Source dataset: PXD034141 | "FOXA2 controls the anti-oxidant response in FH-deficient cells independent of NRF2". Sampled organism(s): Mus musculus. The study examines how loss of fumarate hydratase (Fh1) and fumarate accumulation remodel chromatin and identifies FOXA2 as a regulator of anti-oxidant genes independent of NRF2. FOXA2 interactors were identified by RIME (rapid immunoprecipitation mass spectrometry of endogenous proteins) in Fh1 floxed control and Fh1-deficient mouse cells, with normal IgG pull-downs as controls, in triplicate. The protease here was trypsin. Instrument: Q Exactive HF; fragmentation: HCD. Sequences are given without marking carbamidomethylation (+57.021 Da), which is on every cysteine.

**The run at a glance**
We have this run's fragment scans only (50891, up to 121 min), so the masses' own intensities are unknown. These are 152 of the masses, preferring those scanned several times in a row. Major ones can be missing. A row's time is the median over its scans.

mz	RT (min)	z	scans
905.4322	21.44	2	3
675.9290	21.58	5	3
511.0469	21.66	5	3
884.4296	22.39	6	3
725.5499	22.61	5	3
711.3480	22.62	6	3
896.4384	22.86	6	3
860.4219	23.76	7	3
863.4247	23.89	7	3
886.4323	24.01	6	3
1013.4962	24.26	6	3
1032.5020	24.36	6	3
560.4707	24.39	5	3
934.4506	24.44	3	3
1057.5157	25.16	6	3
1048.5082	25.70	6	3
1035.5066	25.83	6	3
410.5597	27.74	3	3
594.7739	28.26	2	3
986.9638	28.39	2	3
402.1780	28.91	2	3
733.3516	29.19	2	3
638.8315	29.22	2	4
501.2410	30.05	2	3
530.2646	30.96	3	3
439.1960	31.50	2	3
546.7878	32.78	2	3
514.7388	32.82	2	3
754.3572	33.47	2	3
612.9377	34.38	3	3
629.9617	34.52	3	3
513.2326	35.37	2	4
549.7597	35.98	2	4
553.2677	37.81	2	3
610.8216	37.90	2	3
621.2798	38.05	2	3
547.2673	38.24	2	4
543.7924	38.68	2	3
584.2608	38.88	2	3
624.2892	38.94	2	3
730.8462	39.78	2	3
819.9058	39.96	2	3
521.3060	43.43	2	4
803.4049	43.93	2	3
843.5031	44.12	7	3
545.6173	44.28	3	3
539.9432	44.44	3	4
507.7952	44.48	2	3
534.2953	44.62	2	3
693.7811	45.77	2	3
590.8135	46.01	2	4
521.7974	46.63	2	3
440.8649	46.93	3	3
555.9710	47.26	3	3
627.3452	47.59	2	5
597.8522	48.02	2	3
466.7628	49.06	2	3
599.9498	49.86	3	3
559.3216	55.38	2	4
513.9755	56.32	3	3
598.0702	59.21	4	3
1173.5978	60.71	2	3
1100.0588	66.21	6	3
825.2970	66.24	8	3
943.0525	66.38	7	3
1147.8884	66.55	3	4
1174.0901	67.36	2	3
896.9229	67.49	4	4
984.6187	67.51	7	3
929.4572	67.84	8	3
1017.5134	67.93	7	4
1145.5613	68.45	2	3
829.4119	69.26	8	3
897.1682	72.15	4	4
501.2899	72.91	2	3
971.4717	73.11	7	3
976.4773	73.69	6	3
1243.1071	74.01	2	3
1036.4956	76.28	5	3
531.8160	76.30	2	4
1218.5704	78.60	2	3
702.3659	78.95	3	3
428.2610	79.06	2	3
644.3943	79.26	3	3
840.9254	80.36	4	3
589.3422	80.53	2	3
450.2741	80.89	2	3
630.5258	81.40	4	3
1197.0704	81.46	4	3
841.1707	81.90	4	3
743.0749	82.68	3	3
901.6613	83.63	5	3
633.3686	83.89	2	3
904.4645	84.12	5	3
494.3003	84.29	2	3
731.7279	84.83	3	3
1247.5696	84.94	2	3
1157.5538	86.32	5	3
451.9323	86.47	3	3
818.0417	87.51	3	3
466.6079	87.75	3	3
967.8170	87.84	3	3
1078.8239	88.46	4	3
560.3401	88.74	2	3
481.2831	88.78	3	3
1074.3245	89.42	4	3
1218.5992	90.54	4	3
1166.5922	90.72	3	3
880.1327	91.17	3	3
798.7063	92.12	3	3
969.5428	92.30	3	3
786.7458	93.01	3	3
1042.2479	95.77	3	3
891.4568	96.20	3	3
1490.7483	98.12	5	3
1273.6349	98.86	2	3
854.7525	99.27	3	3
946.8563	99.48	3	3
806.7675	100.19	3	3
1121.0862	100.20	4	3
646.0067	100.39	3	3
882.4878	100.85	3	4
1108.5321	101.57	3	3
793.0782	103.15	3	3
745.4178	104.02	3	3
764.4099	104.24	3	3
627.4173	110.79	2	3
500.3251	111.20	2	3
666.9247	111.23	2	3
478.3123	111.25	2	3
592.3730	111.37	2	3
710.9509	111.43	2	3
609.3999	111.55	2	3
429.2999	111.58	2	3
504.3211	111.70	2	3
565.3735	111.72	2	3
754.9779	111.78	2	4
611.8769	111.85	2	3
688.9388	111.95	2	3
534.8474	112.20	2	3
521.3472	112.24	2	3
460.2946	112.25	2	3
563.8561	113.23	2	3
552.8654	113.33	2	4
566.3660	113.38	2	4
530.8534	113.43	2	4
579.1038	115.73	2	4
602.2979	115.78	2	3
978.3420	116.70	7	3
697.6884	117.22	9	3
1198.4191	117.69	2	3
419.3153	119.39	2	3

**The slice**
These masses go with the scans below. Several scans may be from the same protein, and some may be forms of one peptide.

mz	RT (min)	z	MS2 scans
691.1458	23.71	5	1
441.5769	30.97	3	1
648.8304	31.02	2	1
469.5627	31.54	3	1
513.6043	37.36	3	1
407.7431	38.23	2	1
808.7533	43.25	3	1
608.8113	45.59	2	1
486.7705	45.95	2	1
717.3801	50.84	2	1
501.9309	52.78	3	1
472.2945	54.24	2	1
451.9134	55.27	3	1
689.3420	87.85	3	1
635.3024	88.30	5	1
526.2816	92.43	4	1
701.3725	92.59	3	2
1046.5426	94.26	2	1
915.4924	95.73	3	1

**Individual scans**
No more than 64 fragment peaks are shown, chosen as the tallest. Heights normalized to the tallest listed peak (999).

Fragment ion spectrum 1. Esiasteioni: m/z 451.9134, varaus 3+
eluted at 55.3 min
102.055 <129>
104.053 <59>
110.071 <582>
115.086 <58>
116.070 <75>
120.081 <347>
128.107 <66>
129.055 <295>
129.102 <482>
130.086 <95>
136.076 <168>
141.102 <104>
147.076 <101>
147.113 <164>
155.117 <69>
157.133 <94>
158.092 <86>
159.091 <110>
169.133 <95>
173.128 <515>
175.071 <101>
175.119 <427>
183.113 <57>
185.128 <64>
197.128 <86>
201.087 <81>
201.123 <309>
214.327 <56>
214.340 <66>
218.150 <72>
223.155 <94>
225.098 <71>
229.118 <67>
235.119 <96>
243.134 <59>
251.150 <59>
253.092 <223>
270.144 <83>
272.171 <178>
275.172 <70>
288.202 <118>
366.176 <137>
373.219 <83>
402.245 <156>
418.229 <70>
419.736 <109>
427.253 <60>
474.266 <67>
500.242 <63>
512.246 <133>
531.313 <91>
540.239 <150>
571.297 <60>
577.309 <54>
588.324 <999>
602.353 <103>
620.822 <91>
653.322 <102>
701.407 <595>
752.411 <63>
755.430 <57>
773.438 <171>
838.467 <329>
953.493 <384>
Peak assignments: {"588.324": "y_4", "701.407": "y_5", "110.071": "immonium H", "173.128": "a_2", "175.119": "y_1", "953.493": "y_7", "838.467": "y_6", "201.123": "b_2", "253.092": "DH internal", "402.245": "y_3", "366.176": "IDH internal", "288.202": "y_2", "159.091": "immonium W", "419.736": "y_6^2", "653.322": "b_6", "175.071": "SS internal", "147.076": "SS-CO internal", "223.155": "HI-CO internal", "620.822": "y_10^2", "158.092": "y_1-NH3", "270.144": "b_3-H2O", "225.098": "DH-CO internal", "229.118": "ID internal", "571.297": "y_4-NH3", "251.150": "HI internal", "183.113": "b_2-H2O", "577.309": "y_9^2"}
Proposed peptide: ISSIDHIWNLR
Est. probability: 0.99
Close rivals: none in contention
Source protein: Leucine-rich repeat and coiled-coil domain-containing protein 1 (Lrrcc1, Q69ZB0)

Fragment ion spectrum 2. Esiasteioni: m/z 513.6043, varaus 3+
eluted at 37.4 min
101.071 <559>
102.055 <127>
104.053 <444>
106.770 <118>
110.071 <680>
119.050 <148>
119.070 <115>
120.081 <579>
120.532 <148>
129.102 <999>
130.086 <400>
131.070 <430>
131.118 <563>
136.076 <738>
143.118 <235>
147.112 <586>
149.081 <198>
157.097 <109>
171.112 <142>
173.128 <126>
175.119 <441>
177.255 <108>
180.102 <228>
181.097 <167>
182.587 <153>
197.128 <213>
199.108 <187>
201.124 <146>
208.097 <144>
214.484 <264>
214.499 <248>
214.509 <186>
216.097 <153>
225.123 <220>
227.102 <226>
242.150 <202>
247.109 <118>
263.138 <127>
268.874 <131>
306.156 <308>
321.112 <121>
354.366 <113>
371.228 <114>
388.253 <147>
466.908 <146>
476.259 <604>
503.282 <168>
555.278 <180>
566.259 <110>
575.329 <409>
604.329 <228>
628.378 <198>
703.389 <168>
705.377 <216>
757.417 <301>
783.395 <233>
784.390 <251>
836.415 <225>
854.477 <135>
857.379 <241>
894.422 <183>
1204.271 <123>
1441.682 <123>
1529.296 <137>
Peak assignments: {"129.102": "y_1-H2O", "110.071": "immonium H", "476.259": "b_5", "147.112": "y_1", "101.071": "immonium Q", "104.053": "immonium M", "575.329": "b_6", "130.086": "y_1-NH3", "306.156": "b_3", "604.329": "y_5", "836.415": "y_7", "705.377": "y_6", "503.282": "y_4", "703.389": "b_7", "388.253": "y_3", "371.228": "y_3-NH3"}
Proposed peptide: PAHVAVQMTTDQLK
Est. probability: 0.99
Close rivals: none in contention
Source protein: Helicase-like transcription factor (Hltf, Q6PCN7)

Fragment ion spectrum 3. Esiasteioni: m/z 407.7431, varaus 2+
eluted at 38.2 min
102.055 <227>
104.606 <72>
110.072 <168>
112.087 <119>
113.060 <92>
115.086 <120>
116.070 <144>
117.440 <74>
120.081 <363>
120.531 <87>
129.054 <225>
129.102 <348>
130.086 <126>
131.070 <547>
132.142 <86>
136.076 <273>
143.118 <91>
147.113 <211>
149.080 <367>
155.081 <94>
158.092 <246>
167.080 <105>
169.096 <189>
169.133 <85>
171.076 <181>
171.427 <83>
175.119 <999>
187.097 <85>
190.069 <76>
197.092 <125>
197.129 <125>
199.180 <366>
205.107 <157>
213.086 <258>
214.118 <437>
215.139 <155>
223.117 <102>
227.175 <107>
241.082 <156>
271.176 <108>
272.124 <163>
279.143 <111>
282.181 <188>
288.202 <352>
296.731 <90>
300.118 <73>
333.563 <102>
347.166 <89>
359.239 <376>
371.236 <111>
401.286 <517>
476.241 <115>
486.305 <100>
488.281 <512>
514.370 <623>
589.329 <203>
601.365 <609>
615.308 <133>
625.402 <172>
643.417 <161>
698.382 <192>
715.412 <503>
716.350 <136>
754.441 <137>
Peak assignments: {"175.119": "y_1", "601.365": "y_5", "488.281": "y_4", "715.412": "y_6", "214.118": "b_2", "359.239": "y_3", "288.202": "y_2", "158.092": "y_1-NH3", "102.055": "immonium E", "698.382": "y_6-NH3", "197.092": "b_2-NH3", "112.087": "immonium R-NH3", "271.176": "y_2-NH3"}
Proposed peptide: VNIEALR
Est. probability: 0.98
Close rivals: none in contention
Source protein: Alpha-catulin (Ctnnal1, O88327) (or a close relative)

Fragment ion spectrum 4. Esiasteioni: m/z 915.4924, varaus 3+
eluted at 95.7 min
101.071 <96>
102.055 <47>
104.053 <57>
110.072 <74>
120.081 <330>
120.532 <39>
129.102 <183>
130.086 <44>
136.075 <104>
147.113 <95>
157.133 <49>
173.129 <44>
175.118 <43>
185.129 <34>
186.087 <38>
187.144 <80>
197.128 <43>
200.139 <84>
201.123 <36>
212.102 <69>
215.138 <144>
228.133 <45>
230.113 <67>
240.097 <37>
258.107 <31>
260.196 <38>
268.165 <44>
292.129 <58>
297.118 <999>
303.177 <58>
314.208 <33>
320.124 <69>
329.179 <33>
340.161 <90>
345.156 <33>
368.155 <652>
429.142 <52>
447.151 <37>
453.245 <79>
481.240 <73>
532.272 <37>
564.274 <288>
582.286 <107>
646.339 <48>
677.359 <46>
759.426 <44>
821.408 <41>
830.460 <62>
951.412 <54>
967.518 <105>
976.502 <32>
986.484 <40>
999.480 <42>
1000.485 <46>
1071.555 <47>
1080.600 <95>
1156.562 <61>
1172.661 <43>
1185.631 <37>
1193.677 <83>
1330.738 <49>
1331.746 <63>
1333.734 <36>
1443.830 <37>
Peak assignments: {"297.118": "b_3", "368.155": "b_4", "564.274": "b_6-H2O", "129.102": "y_1-H2O", "215.138": "IT internal", "582.286": "b_6", "967.518": "y_8", "136.075": "immonium Y", "101.071": "immonium Q", "147.113": "y_1", "1080.600": "y_9", "340.161": "a_4", "1193.677": "y_10", "187.144": "IT-CO internal", "453.245": "a_5", "110.072": "immonium H", "481.240": "b_5", "212.102": "TQ-H2O internal", "230.113": "TQ internal", "1331.746": "y_11 M+1", "830.460": "y_7", "292.129": "QY internal", "157.133": "AI-CO internal", "1330.738": "y_11", "646.339": "y_5", "102.055": "immonium E", "677.359": "b_7-H2O", "759.426": "y_6", "130.086": "y_1-NH3", "173.129": "VT-CO internal", "197.128": "IT-H2O internal", "186.087": "GQ internal", "260.196": "y_2", "240.097": "EQ-H2O internal", "1443.830": "y_12", "201.123": "VT internal", "185.129": "AI internal", "329.179": "VTQ internal", "314.208": "TLV internal", "258.107": "EQ internal"}
Proposed peptide: [Gln->pyro-Glu]-QGQAITLVTQYDIHLLHAIEEQIK
Est. probability: 0.99
Close rivals: none in contention
Source protein: Probable ATP-dependent RNA helicase DDX49 (Ddx49, Q4FZF3)

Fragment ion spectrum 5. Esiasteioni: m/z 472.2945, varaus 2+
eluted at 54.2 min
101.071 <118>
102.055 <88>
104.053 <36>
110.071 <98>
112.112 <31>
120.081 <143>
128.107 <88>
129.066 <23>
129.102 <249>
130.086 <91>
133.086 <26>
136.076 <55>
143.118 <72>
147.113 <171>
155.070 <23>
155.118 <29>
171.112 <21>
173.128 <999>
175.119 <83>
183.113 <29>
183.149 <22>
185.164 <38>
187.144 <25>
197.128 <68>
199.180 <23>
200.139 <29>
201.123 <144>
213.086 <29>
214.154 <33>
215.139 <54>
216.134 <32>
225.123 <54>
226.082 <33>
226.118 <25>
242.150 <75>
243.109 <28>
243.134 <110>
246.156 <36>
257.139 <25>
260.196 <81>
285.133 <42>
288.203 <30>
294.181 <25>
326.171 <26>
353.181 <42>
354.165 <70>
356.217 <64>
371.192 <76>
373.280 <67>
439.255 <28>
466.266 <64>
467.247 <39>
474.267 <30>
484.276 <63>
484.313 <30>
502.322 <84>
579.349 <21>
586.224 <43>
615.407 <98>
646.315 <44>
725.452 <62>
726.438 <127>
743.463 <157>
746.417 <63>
Peak assignments: {"173.128": "a_2", "129.102": "y_1-H2O", "147.113": "y_1", "743.463": "y_6", "201.123": "b_2", "726.438": "y_6-NH3", "101.071": "immonium Q", "243.134": "IE internal", "615.407": "y_5", "130.086": "y_1-NH3", "102.055": "immonium E", "502.322": "y_4", "260.196": "y_2", "371.192": "QIE internal", "242.150": "IQ internal", "373.280": "y_3", "356.217": "IEL internal", "484.276": "IQIE internal", "725.452": "y_6-H2O", "225.123": "IE-H2O internal", "215.139": "IE-CO internal", "353.181": "QIE-H2O internal", "214.154": "IQ-CO internal", "484.313": "y_4-H2O", "183.113": "b_2-H2O"}
Proposed peptide: SIQIELLK
Est. probability: 0.99
Close rivals: none in contention
Source protein: Leucine-rich repeat and coiled-coil domain-containing protein 1 (Lrrcc1, Q69ZB0)

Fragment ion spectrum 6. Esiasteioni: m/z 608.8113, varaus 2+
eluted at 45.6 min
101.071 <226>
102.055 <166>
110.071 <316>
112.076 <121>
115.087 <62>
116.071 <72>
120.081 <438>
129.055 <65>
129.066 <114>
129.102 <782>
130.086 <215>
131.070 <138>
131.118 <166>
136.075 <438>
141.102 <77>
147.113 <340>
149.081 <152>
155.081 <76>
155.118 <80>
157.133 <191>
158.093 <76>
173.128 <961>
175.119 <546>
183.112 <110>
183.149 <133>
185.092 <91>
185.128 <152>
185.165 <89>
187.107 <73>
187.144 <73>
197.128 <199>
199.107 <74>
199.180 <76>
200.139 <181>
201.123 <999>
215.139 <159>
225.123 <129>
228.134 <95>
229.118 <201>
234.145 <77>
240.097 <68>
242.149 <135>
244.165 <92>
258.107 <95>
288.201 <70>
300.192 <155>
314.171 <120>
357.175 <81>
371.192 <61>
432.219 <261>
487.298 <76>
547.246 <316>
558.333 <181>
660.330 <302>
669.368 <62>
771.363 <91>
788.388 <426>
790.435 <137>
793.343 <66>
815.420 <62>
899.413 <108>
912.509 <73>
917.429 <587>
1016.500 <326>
Peak assignments: {"201.123": "b_2", "173.128": "a_2", "917.429": "y_7", "175.119": "y_1", "788.388": "y_6", "1016.500": "y_8", "547.246": "y_4", "660.330": "y_5", "432.219": "y_3", "101.071": "immonium Q", "229.118": "VE internal", "102.055": "immonium E", "300.192": "b_3", "242.149": "QL internal", "183.112": "b_2-H2O", "899.413": "y_7-H2O", "258.107": "EQ internal", "771.363": "y_6-NH3", "357.175": "VEQ internal", "158.093": "y_1-NH3", "240.097": "EQ-H2O internal", "371.192": "EQL internal"}
Proposed peptide: SLVEQLDQER
Est. probability: 0.99
Close rivals: none in contention
Source protein: Leucine-rich repeat and coiled-coil domain-containing protein 1 (Lrrcc1, Q69ZB0)

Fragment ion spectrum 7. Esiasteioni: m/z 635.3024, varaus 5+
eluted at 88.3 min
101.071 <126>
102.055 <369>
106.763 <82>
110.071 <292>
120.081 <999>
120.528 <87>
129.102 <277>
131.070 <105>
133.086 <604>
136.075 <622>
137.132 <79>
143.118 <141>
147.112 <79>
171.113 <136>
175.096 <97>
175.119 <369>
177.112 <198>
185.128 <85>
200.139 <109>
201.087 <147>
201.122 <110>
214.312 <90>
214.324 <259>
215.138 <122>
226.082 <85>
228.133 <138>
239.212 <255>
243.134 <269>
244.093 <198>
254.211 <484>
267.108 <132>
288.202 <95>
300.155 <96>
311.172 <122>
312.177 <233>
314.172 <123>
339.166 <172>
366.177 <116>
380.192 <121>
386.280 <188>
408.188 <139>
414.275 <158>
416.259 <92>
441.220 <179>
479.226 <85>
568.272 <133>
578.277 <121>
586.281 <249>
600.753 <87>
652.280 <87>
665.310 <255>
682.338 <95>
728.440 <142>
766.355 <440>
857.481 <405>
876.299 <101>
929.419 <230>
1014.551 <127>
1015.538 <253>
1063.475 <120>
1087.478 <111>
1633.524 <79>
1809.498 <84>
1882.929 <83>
Peak assignments: {"120.081": "immonium F", "136.075": "immonium Y", "766.355": "y_6", "102.055": "a_1", "175.119": "y_1", "110.071": "immonium H", "243.134": "LE internal", "665.310": "y_5", "586.281": "b_6", "312.177": "y_2", "929.419": "y_7", "244.093": "b_2", "441.220": "y_3", "339.166": "b_3-H2O", "201.087": "EA internal", "143.118": "AV-CO internal", "228.133": "NL internal", "171.113": "AV internal", "568.272": "b_6-H2O", "267.108": "EH internal", "314.172": "ALE internal", "215.138": "LE-CO internal", "380.192": "LEH internal", "578.277": "y_4", "366.177": "EHV internal", "1087.478": "y_9", "201.122": "LS internal", "200.139": "NL-CO internal", "300.155": "EAV internal", "682.338": "b_7-NH3", "652.280": "y_11^2", "185.128": "AL internal", "226.082": "b_2-H2O"}
Proposed peptide: ENLSAALEAVLEHVEDFTDSAYTSHEHR isolated at M+2
Est. probability: 0.90
Close rivals: none in contention
Source protein: Alpha-catulin (Ctnnal1, O88327)

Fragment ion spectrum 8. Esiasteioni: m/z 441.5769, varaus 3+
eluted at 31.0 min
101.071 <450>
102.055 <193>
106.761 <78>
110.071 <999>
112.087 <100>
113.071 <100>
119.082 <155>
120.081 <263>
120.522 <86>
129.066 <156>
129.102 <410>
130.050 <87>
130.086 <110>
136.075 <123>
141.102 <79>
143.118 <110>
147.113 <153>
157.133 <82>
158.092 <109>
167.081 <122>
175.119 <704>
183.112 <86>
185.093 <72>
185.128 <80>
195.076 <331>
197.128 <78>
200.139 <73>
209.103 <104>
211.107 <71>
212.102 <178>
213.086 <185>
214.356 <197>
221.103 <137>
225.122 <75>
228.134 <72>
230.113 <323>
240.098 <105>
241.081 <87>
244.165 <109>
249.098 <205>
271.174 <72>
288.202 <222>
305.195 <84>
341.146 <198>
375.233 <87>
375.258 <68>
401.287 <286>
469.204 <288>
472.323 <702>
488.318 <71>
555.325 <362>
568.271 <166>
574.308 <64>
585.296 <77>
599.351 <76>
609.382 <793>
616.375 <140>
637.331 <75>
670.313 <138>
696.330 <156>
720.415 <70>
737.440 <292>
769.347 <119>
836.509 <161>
Peak assignments: {"110.071": "immonium H", "609.382": "y_5", "175.119": "y_1", "472.323": "y_4", "101.071": "a_1", "230.113": "a_2", "737.440": "y_6", "469.204": "b_4-H2O", "401.287": "y_3", "288.202": "y_2", "341.146": "b_3-H2O", "102.055": "immonium E", "568.271": "b_5-H2O", "836.509": "y_7", "696.330": "b_6-H2O", "158.092": "y_1-NH3", "240.098": "b_2-H2O", "209.103": "HA internal", "112.087": "immonium R-NH3", "241.081": "b_2-NH3", "305.195": "y_5^2", "157.133": "AL-CO internal", "185.128": "AL internal", "200.139": "QV-CO internal", "271.174": "y_2-NH3", "228.134": "QV internal", "720.415": "y_6-NH3"}
Proposed peptide: QETQVQHALLR
Est. probability: 0.99
Close rivals: none in contention
Source protein: Pericentrin (Pcnt, P48725)

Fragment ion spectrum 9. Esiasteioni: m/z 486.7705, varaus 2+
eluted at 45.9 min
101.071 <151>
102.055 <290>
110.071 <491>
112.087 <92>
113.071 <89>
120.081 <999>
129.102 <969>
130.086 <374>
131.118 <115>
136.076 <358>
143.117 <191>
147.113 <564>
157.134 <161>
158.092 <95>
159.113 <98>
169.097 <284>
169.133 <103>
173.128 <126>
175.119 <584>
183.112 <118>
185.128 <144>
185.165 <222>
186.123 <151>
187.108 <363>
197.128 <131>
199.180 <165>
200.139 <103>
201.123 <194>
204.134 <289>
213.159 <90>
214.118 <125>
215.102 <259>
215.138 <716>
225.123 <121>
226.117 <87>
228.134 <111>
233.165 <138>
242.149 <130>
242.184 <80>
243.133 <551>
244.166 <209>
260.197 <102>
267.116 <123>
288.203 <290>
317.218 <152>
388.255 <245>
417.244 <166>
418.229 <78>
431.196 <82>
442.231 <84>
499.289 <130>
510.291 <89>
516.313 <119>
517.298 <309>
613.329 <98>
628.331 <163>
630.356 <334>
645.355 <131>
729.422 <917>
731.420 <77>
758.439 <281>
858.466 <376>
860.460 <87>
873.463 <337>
Peak assignments: {"129.102": "y_1-H2O", "147.113": "y_1", "130.086": "y_1-NH3", "187.108": "a_2", "873.463": "y_8", "517.298": "y_5", "102.055": "immonium E", "204.134": "y_2", "758.439": "y_7", "215.102": "b_2", "388.255": "y_4", "628.331": "y_6-NH3", "317.218": "y_3", "101.071": "immonium Q", "186.123": "y_2-H2O", "645.355": "y_6", "242.149": "ALG internal", "499.289": "y_5-H2O", "442.231": "LQEA internal"}
Proposed peptide: VDLQEALGK
Est. probability: 0.99
Close rivals: none in contention
Source protein: Pericentrin (Pcnt, P48725)
Likely co-fragmented peptide: IEVNVELR [z=2] - y_1 175.119, b_2 243.133, y_2 288.203, y_3 417.244, y_4 516.313, y_5 630.356, y_6 729.422, y_7 858.466

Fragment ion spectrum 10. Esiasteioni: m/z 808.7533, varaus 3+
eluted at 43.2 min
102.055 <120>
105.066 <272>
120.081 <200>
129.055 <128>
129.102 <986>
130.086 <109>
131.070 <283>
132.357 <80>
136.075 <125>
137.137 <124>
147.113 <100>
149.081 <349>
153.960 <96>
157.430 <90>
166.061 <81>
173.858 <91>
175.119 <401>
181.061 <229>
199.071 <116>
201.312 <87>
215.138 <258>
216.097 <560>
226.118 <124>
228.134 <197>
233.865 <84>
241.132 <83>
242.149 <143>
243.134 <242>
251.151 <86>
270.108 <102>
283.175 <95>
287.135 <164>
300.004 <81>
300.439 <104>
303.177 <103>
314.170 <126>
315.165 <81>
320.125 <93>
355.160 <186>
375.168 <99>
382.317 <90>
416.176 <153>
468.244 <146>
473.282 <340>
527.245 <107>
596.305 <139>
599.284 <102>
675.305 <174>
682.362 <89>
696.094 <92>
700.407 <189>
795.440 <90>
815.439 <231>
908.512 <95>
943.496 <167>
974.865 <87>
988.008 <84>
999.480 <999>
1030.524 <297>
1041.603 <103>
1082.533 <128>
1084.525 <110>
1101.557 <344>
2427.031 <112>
Peak assignments: {"216.097": "b_2", "175.119": "y_1", "1101.557": "y_10", "473.282": "y_4", "1030.524": "y_9", "815.439": "y_7", "700.407": "y_6", "355.160": "PQE internal", "943.496": "y_8", "287.135": "b_3", "416.176": "b_4", "468.244": "b_9-H2O^2", "596.305": "PQELQ internal", "1082.533": "b_10", "314.170": "AEL internal", "102.055": "immonium E", "199.071": "b_2-NH3", "1084.525": "y_10-NH3", "270.108": "b_3-NH3"}
Proposed peptide: SQAELAKPQELQASQDQVAQVR
Est. probability: 0.99
Close rivals: none in contention
Source protein: Pericentrin (Pcnt, P48725)

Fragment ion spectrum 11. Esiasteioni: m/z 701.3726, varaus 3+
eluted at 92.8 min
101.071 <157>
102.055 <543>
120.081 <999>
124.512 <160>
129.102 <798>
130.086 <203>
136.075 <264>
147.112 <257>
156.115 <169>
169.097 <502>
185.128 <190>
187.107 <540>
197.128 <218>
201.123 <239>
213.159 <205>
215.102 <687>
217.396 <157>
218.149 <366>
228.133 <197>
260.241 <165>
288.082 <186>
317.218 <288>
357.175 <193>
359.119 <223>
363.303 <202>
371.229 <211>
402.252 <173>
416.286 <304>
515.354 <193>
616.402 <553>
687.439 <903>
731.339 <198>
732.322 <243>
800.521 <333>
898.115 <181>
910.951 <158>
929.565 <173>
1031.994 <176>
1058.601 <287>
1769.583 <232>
Peak assignments: {"687.439": "y_7", "129.102": "y_1-H2O", "215.102": "b_2", "616.402": "y_6", "102.055": "immonium E", "187.107": "a_2", "218.149": "y_2", "800.521": "y_8", "416.286": "y_4", "317.218": "y_3", "1058.601": "y_10", "147.112": "y_1", "201.123": "y_2-NH3", "359.119": "DGDA internal", "371.229": "ATVV internal", "130.086": "y_1-NH3", "357.175": "GDAL internal", "515.354": "y_5", "185.128": "AL internal", "288.082": "DGD internal", "929.565": "y_9"}
Proposed peptide: VDGDALMKDVEEIATVVVAK
Est. probability: 0.99
Close rivals: none in contention
Source protein: Protein LLP homolog (Llph, Q9D945)

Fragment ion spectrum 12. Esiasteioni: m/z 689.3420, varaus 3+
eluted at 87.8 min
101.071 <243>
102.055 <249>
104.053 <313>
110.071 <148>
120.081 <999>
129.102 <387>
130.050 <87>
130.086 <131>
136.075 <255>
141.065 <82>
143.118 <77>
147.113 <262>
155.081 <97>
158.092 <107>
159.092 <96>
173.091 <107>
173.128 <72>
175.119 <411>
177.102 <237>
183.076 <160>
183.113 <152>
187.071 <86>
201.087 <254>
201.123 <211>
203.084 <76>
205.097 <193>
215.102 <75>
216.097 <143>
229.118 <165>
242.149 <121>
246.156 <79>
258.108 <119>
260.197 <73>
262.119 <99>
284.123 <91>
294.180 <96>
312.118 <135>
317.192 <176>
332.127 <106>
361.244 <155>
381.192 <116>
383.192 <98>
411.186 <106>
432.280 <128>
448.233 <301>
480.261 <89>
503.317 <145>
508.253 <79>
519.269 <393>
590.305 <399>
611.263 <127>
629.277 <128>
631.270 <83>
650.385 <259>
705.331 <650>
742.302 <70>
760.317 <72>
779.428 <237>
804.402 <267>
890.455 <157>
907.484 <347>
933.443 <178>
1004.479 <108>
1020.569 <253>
Peak assignments: {"120.081": "immonium F", "129.102": "y_1-H2O", "907.484": "y_8", "104.053": "immonium M", "147.113": "y_1", "650.385": "y_6", "201.087": "b_2", "1020.569": "y_9", "102.055": "a_1", "101.071": "immonium Q", "779.428": "y_7", "201.123": "EV-CO internal", "229.118": "EV internal", "183.076": "b_2-H2O", "890.455": "y_8-NH3", "361.244": "y_3", "503.317": "y_5", "216.097": "SQ internal", "312.118": "b_3-H2O", "130.086": "y_1-NH3", "432.280": "y_4", "629.277": "b_6", "611.263": "b_6-H2O", "242.149": "QI internal", "258.108": "QE internal", "173.091": "a_2", "411.186": "b_4-H2O", "332.127": "EAM internal", "203.084": "AM internal", "260.197": "y_2", "760.317": "b_7", "742.302": "b_7-H2O"}
Proposed peptide: EAEVEAMASQIQEFAATLK
Est. probability: 0.99
Close rivals: none in contention
Source protein: Pericentrin (Pcnt, P48725)

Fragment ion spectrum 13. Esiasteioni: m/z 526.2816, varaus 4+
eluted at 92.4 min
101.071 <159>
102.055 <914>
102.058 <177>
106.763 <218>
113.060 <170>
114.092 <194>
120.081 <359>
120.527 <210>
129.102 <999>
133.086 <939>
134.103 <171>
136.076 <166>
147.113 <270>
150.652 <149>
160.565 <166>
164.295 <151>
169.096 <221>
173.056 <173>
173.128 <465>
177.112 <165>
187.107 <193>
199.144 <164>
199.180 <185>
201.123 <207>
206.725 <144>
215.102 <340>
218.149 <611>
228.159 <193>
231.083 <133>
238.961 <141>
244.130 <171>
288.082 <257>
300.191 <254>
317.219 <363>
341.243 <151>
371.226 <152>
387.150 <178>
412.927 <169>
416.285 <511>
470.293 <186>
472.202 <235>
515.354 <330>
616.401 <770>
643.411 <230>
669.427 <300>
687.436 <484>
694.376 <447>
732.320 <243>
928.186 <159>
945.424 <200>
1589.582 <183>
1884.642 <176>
Same neutral mass as scan 11, at another charge and at about the same time. The peaks in common include that scan's b_2, y_1, y_2, y_3, y_4, y_5, y_6 and y_7.
Peak assignments: {"129.102": "y_1-H2O", "102.055": "immonium E", "616.401": "y_6", "218.149": "y_2", "416.285": "y_4", "687.436": "y_7", "317.219": "y_3", "215.102": "b_2", "515.354": "y_5", "669.427": "y_7-H2O", "147.113": "y_1", "288.082": "DGD internal", "300.191": "y_3-NH3", "201.123": "y_2-NH3", "945.424": "b_9", "187.107": "a_2", "387.150": "b_4", "244.130": "a_3", "371.226": "ATVV internal"}
Proposed peptide: VDGDALMKDVEEIATVVVAK
Est. probability: 0.99
Close rivals: none in contention
Source protein: Protein LLP homolog (Llph, Q9D945)

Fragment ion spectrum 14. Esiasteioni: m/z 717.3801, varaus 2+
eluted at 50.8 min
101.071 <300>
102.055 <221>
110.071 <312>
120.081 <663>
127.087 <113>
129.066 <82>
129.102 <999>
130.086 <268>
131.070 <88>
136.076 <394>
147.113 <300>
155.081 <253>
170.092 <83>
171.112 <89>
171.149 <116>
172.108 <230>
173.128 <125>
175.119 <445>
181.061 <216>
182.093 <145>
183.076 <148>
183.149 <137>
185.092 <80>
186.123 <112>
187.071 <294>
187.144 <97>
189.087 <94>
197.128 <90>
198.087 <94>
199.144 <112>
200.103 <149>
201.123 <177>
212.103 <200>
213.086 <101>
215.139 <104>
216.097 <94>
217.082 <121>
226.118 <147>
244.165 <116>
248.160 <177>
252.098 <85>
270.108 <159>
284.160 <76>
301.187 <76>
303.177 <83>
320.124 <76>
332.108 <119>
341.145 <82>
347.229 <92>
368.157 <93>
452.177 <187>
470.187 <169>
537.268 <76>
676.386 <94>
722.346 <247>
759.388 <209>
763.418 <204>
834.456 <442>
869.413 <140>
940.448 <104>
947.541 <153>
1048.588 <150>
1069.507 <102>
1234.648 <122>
Peak assignments: {"129.102": "y_1-H2O", "834.456": "y_8", "101.071": "a_1", "147.113": "y_1", "130.086": "y_1-NH3", "172.108": "a_2", "102.055": "immonium E", "763.418": "y_7", "248.160": "y_2", "470.187": "b_5-NH3", "947.541": "y_9", "1048.588": "y_10", "200.103": "b_2", "183.076": "b_2-NH3", "182.093": "b_2-H2O", "1234.648": "y_12", "1069.507": "b_11-H2O", "676.386": "y_6", "368.157": "b_4-H2O", "347.229": "y_3"}
Proposed peptide: QAGETIASLTDVTK
Est. probability: 0.99
Close rivals: none in contention
Source protein: Alpha-catulin (Ctnnal1, O88327)

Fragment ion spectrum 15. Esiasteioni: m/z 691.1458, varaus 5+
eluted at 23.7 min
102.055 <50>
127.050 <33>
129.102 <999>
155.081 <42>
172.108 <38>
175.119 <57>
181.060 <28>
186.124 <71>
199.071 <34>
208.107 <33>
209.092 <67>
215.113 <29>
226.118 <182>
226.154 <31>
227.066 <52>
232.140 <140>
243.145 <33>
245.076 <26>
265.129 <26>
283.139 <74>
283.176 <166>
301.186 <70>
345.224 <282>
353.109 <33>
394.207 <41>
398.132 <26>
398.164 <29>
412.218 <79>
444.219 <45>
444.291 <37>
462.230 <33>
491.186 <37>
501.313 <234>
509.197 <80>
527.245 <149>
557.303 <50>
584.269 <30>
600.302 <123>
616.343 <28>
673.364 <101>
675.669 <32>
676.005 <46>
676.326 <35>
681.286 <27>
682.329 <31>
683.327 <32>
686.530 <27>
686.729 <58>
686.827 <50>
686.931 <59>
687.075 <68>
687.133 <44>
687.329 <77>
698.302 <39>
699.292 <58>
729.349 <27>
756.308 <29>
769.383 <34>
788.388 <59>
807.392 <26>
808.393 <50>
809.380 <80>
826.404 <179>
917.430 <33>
Peak assignments: -
Proposed peptide: no reliable match

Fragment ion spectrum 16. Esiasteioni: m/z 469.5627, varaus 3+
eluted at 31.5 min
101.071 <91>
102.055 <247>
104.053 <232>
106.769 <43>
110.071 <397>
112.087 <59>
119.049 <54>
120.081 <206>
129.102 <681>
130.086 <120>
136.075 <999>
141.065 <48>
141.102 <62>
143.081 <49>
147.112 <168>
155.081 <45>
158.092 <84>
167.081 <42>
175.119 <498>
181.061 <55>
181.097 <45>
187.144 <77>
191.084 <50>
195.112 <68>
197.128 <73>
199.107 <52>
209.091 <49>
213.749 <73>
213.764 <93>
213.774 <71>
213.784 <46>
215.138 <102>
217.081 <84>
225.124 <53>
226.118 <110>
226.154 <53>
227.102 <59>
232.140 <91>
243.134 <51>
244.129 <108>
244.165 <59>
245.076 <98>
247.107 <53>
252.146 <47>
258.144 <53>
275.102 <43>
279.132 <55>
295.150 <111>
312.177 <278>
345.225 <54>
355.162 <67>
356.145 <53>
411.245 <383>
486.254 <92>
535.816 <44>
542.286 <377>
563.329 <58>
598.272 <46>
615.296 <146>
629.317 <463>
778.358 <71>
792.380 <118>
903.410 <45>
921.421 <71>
Peak assignments: {"136.075": "immonium Y", "175.119": "y_1", "629.317": "y_5", "110.071": "immonium H", "411.245": "y_3", "542.286": "y_4", "312.177": "y_2", "102.055": "immonium E", "104.053": "immonium M", "615.296": "b_5", "792.380": "y_6", "295.150": "y_2-NH3", "226.118": "b_2-H2O", "244.129": "b_2", "215.138": "EI-CO internal", "245.076": "DE internal", "486.254": "b_4", "158.092": "y_1-NH3", "217.081": "DE-CO internal", "921.421": "y_7", "778.358": "b_6", "355.162": "b_3-H2O", "112.087": "immonium R-NH3", "227.102": "b_2-NH3", "225.124": "EI-H2O internal", "356.145": "b_3-NH3", "243.134": "EI internal", "598.272": "b_5-NH3", "903.410": "y_7-H2O"}
Proposed peptide: KDEIEYSMVHR
Est. probability: 0.99
Close rivals: none in contention
Source protein: U3 small nucleolar RNA-associated protein 6 homolog (Utp6, Q8VCY6)

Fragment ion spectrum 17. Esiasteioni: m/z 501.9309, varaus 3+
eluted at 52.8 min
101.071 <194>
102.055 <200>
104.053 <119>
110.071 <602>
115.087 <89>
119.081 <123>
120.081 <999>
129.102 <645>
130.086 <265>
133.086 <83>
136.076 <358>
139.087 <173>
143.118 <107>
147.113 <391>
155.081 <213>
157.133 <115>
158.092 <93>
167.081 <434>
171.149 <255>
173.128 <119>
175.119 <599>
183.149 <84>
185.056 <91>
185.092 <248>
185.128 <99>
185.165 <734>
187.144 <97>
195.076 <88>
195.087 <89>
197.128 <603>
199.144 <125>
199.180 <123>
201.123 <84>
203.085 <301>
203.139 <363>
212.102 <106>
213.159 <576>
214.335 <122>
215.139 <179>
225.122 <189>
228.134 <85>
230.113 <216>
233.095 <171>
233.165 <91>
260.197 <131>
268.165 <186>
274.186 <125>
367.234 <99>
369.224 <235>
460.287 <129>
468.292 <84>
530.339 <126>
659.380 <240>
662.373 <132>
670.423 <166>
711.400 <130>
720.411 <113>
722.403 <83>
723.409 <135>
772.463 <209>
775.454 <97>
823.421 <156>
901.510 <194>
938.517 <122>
Peak assignments: {"175.119": "y_1", "659.380": "y_5", "772.463": "y_6", "102.055": "a_1", "101.071": "immonium Q", "901.510": "y_7", "233.095": "a_2", "530.339": "y_4", "104.053": "immonium M", "158.092": "y_1-NH3"}
Proposed peptide: EMLTQELENLKR
Est. probability: 0.90
Close rivals: none in contention
Source protein: Pericentrin (Pcnt, P48725)

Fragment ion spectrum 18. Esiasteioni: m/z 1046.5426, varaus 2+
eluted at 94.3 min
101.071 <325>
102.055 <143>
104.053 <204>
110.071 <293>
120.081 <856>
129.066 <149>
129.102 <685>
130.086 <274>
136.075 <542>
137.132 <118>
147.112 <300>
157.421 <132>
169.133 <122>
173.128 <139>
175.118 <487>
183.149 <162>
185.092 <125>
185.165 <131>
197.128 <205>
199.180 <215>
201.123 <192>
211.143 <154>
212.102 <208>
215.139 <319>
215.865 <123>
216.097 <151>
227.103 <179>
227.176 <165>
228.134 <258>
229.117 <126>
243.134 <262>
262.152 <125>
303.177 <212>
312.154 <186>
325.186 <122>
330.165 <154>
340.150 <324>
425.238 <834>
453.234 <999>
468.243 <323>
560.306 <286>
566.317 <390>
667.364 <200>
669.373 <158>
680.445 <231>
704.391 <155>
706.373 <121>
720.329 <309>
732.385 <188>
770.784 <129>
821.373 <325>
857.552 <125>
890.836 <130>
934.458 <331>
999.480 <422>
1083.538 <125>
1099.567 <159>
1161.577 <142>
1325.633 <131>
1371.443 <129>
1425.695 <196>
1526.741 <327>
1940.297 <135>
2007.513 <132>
Peak assignments: {"453.234": "b_4", "425.238": "a_4", "129.102": "y_1-H2O", "136.075": "immonium Y", "566.317": "b_5", "934.458": "y_8", "1526.741": "y_13", "101.071": "immonium Q", "821.373": "y_7", "340.150": "b_3", "468.243": "y_4", "720.329": "y_6", "147.112": "y_1", "110.071": "immonium H", "130.086": "y_1-NH3", "667.364": "b_6", "1425.695": "y_12", "312.154": "a_3", "1161.577": "y_10"}
Proposed peptide: [Gln->pyro-Glu]-QDIILTTYNILTHDYGTK
Est. probability: 0.90
Close rivals: none in contention
Source protein: Helicase-like transcription factor (Hltf, Q6PCN7)

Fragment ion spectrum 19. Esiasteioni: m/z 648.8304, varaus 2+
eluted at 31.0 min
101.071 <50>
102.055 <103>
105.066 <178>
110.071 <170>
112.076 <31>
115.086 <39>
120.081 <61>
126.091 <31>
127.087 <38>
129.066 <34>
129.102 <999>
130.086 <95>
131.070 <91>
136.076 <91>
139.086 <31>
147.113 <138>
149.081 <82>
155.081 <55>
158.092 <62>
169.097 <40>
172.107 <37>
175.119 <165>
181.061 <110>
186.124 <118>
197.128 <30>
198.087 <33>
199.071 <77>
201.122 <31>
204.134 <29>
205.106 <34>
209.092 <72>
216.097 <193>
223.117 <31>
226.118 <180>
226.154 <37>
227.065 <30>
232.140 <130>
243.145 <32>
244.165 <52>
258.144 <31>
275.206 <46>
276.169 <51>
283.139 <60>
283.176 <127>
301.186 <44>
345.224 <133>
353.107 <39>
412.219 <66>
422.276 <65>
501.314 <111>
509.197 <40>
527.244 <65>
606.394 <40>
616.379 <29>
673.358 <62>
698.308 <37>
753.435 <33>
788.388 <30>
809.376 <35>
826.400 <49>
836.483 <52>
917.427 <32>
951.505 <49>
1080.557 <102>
Peak assignments: {"129.102": "y_1-H2O", "216.097": "b_2", "147.113": "y_1", "102.055": "immonium E", "1080.557": "y_9", "130.086": "y_1-NH3", "199.071": "b_2-NH3", "422.276": "y_3", "120.081": "immonium F", "836.483": "y_7", "101.071": "immonium Q", "951.505": "y_8", "275.206": "y_2", "606.394": "y_5", "198.087": "b_2-H2O"}
Proposed peptide: SQEDTEAIFKK isolated at M+1
Est. probability: 0.99
Close rivals: none in contention
Source protein: U3 small nucleolar RNA-associated protein 6 homolog (Utp6, Q8VCY6)

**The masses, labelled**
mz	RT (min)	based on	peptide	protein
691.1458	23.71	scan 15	not assigned	-
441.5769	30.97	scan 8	QETQVQHALLR	Pcnt
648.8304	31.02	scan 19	SQEDTEAIFKK isolated at M+1	Utp6
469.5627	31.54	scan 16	KDEIEYSMVHR	Utp6
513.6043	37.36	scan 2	PAHVAVQMTTDQLK	Hltf
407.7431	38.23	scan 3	VNIEALR	Ctnnal1 (or a close relative)
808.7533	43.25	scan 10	SQAELAKPQELQASQDQVAQVR	Pcnt
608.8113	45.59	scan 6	SLVEQLDQER	Lrrcc1
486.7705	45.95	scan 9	VDLQEALGK	Pcnt
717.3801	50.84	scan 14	QAGETIASLTDVTK	Ctnnal1
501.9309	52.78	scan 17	EMLTQELENLKR	Pcnt
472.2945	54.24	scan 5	SIQIELLK	Lrrcc1
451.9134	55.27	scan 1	ISSIDHIWNLR	Lrrcc1
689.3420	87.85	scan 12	EAEVEAMASQIQEFAATLK	Pcnt
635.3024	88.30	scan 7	ENLSAALEAVLEHVEDFTDSAYTSHEHR isolated at M+2	Ctnnal1
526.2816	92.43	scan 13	VDGDALMKDVEEIATVVVAK	Llph
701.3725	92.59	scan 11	VDGDALMKDVEEIATVVVAK	Llph
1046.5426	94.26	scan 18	[Gln->pyro-Glu]-QDIILTTYNILTHDYGTK	Hltf
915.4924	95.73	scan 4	[Gln->pyro-Glu]-QGQAITLVTQYDIHLLHAIEEQIK	Ddx49

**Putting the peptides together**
- Scans 1, 5 and 6: 3 peptides of Leucine-rich repeat and coiled-coil domain-containing protein 1 (Lrrcc1, Q69ZB0). These scans cover residues 53-63, 419-428 and 729-736 of its 1026 residues.
- Scans 2 and 18: 2 peptides of Helicase-like transcription factor (Hltf, Q6PCN7). These scans cover residues 198-211 and 518-535 of its 1003 residues.
- Scans 3, 7 and 14: 3 peptides of Alpha-catulin (Ctnnal1, O88327). These scans cover residues 108-121, 300-306 and 315-342 of its 731 residues. 1 of the peptides could also come from a close relative.
- Scans 8, 9, 10, 12 and 17: 5 peptides of Pericentrin (Pcnt, P48725). These scans cover residues 761-772, 859-880, 1122-1130, 1571-1589 and 2423-2433 of its 2898 residues.
- Scans 16 and 19: 2 peptides of U3 small nucleolar RNA-associated protein 6 homolog (Utp6, Q8VCY6). These scans cover residues 81-91 and 454-464 of its 597 residues.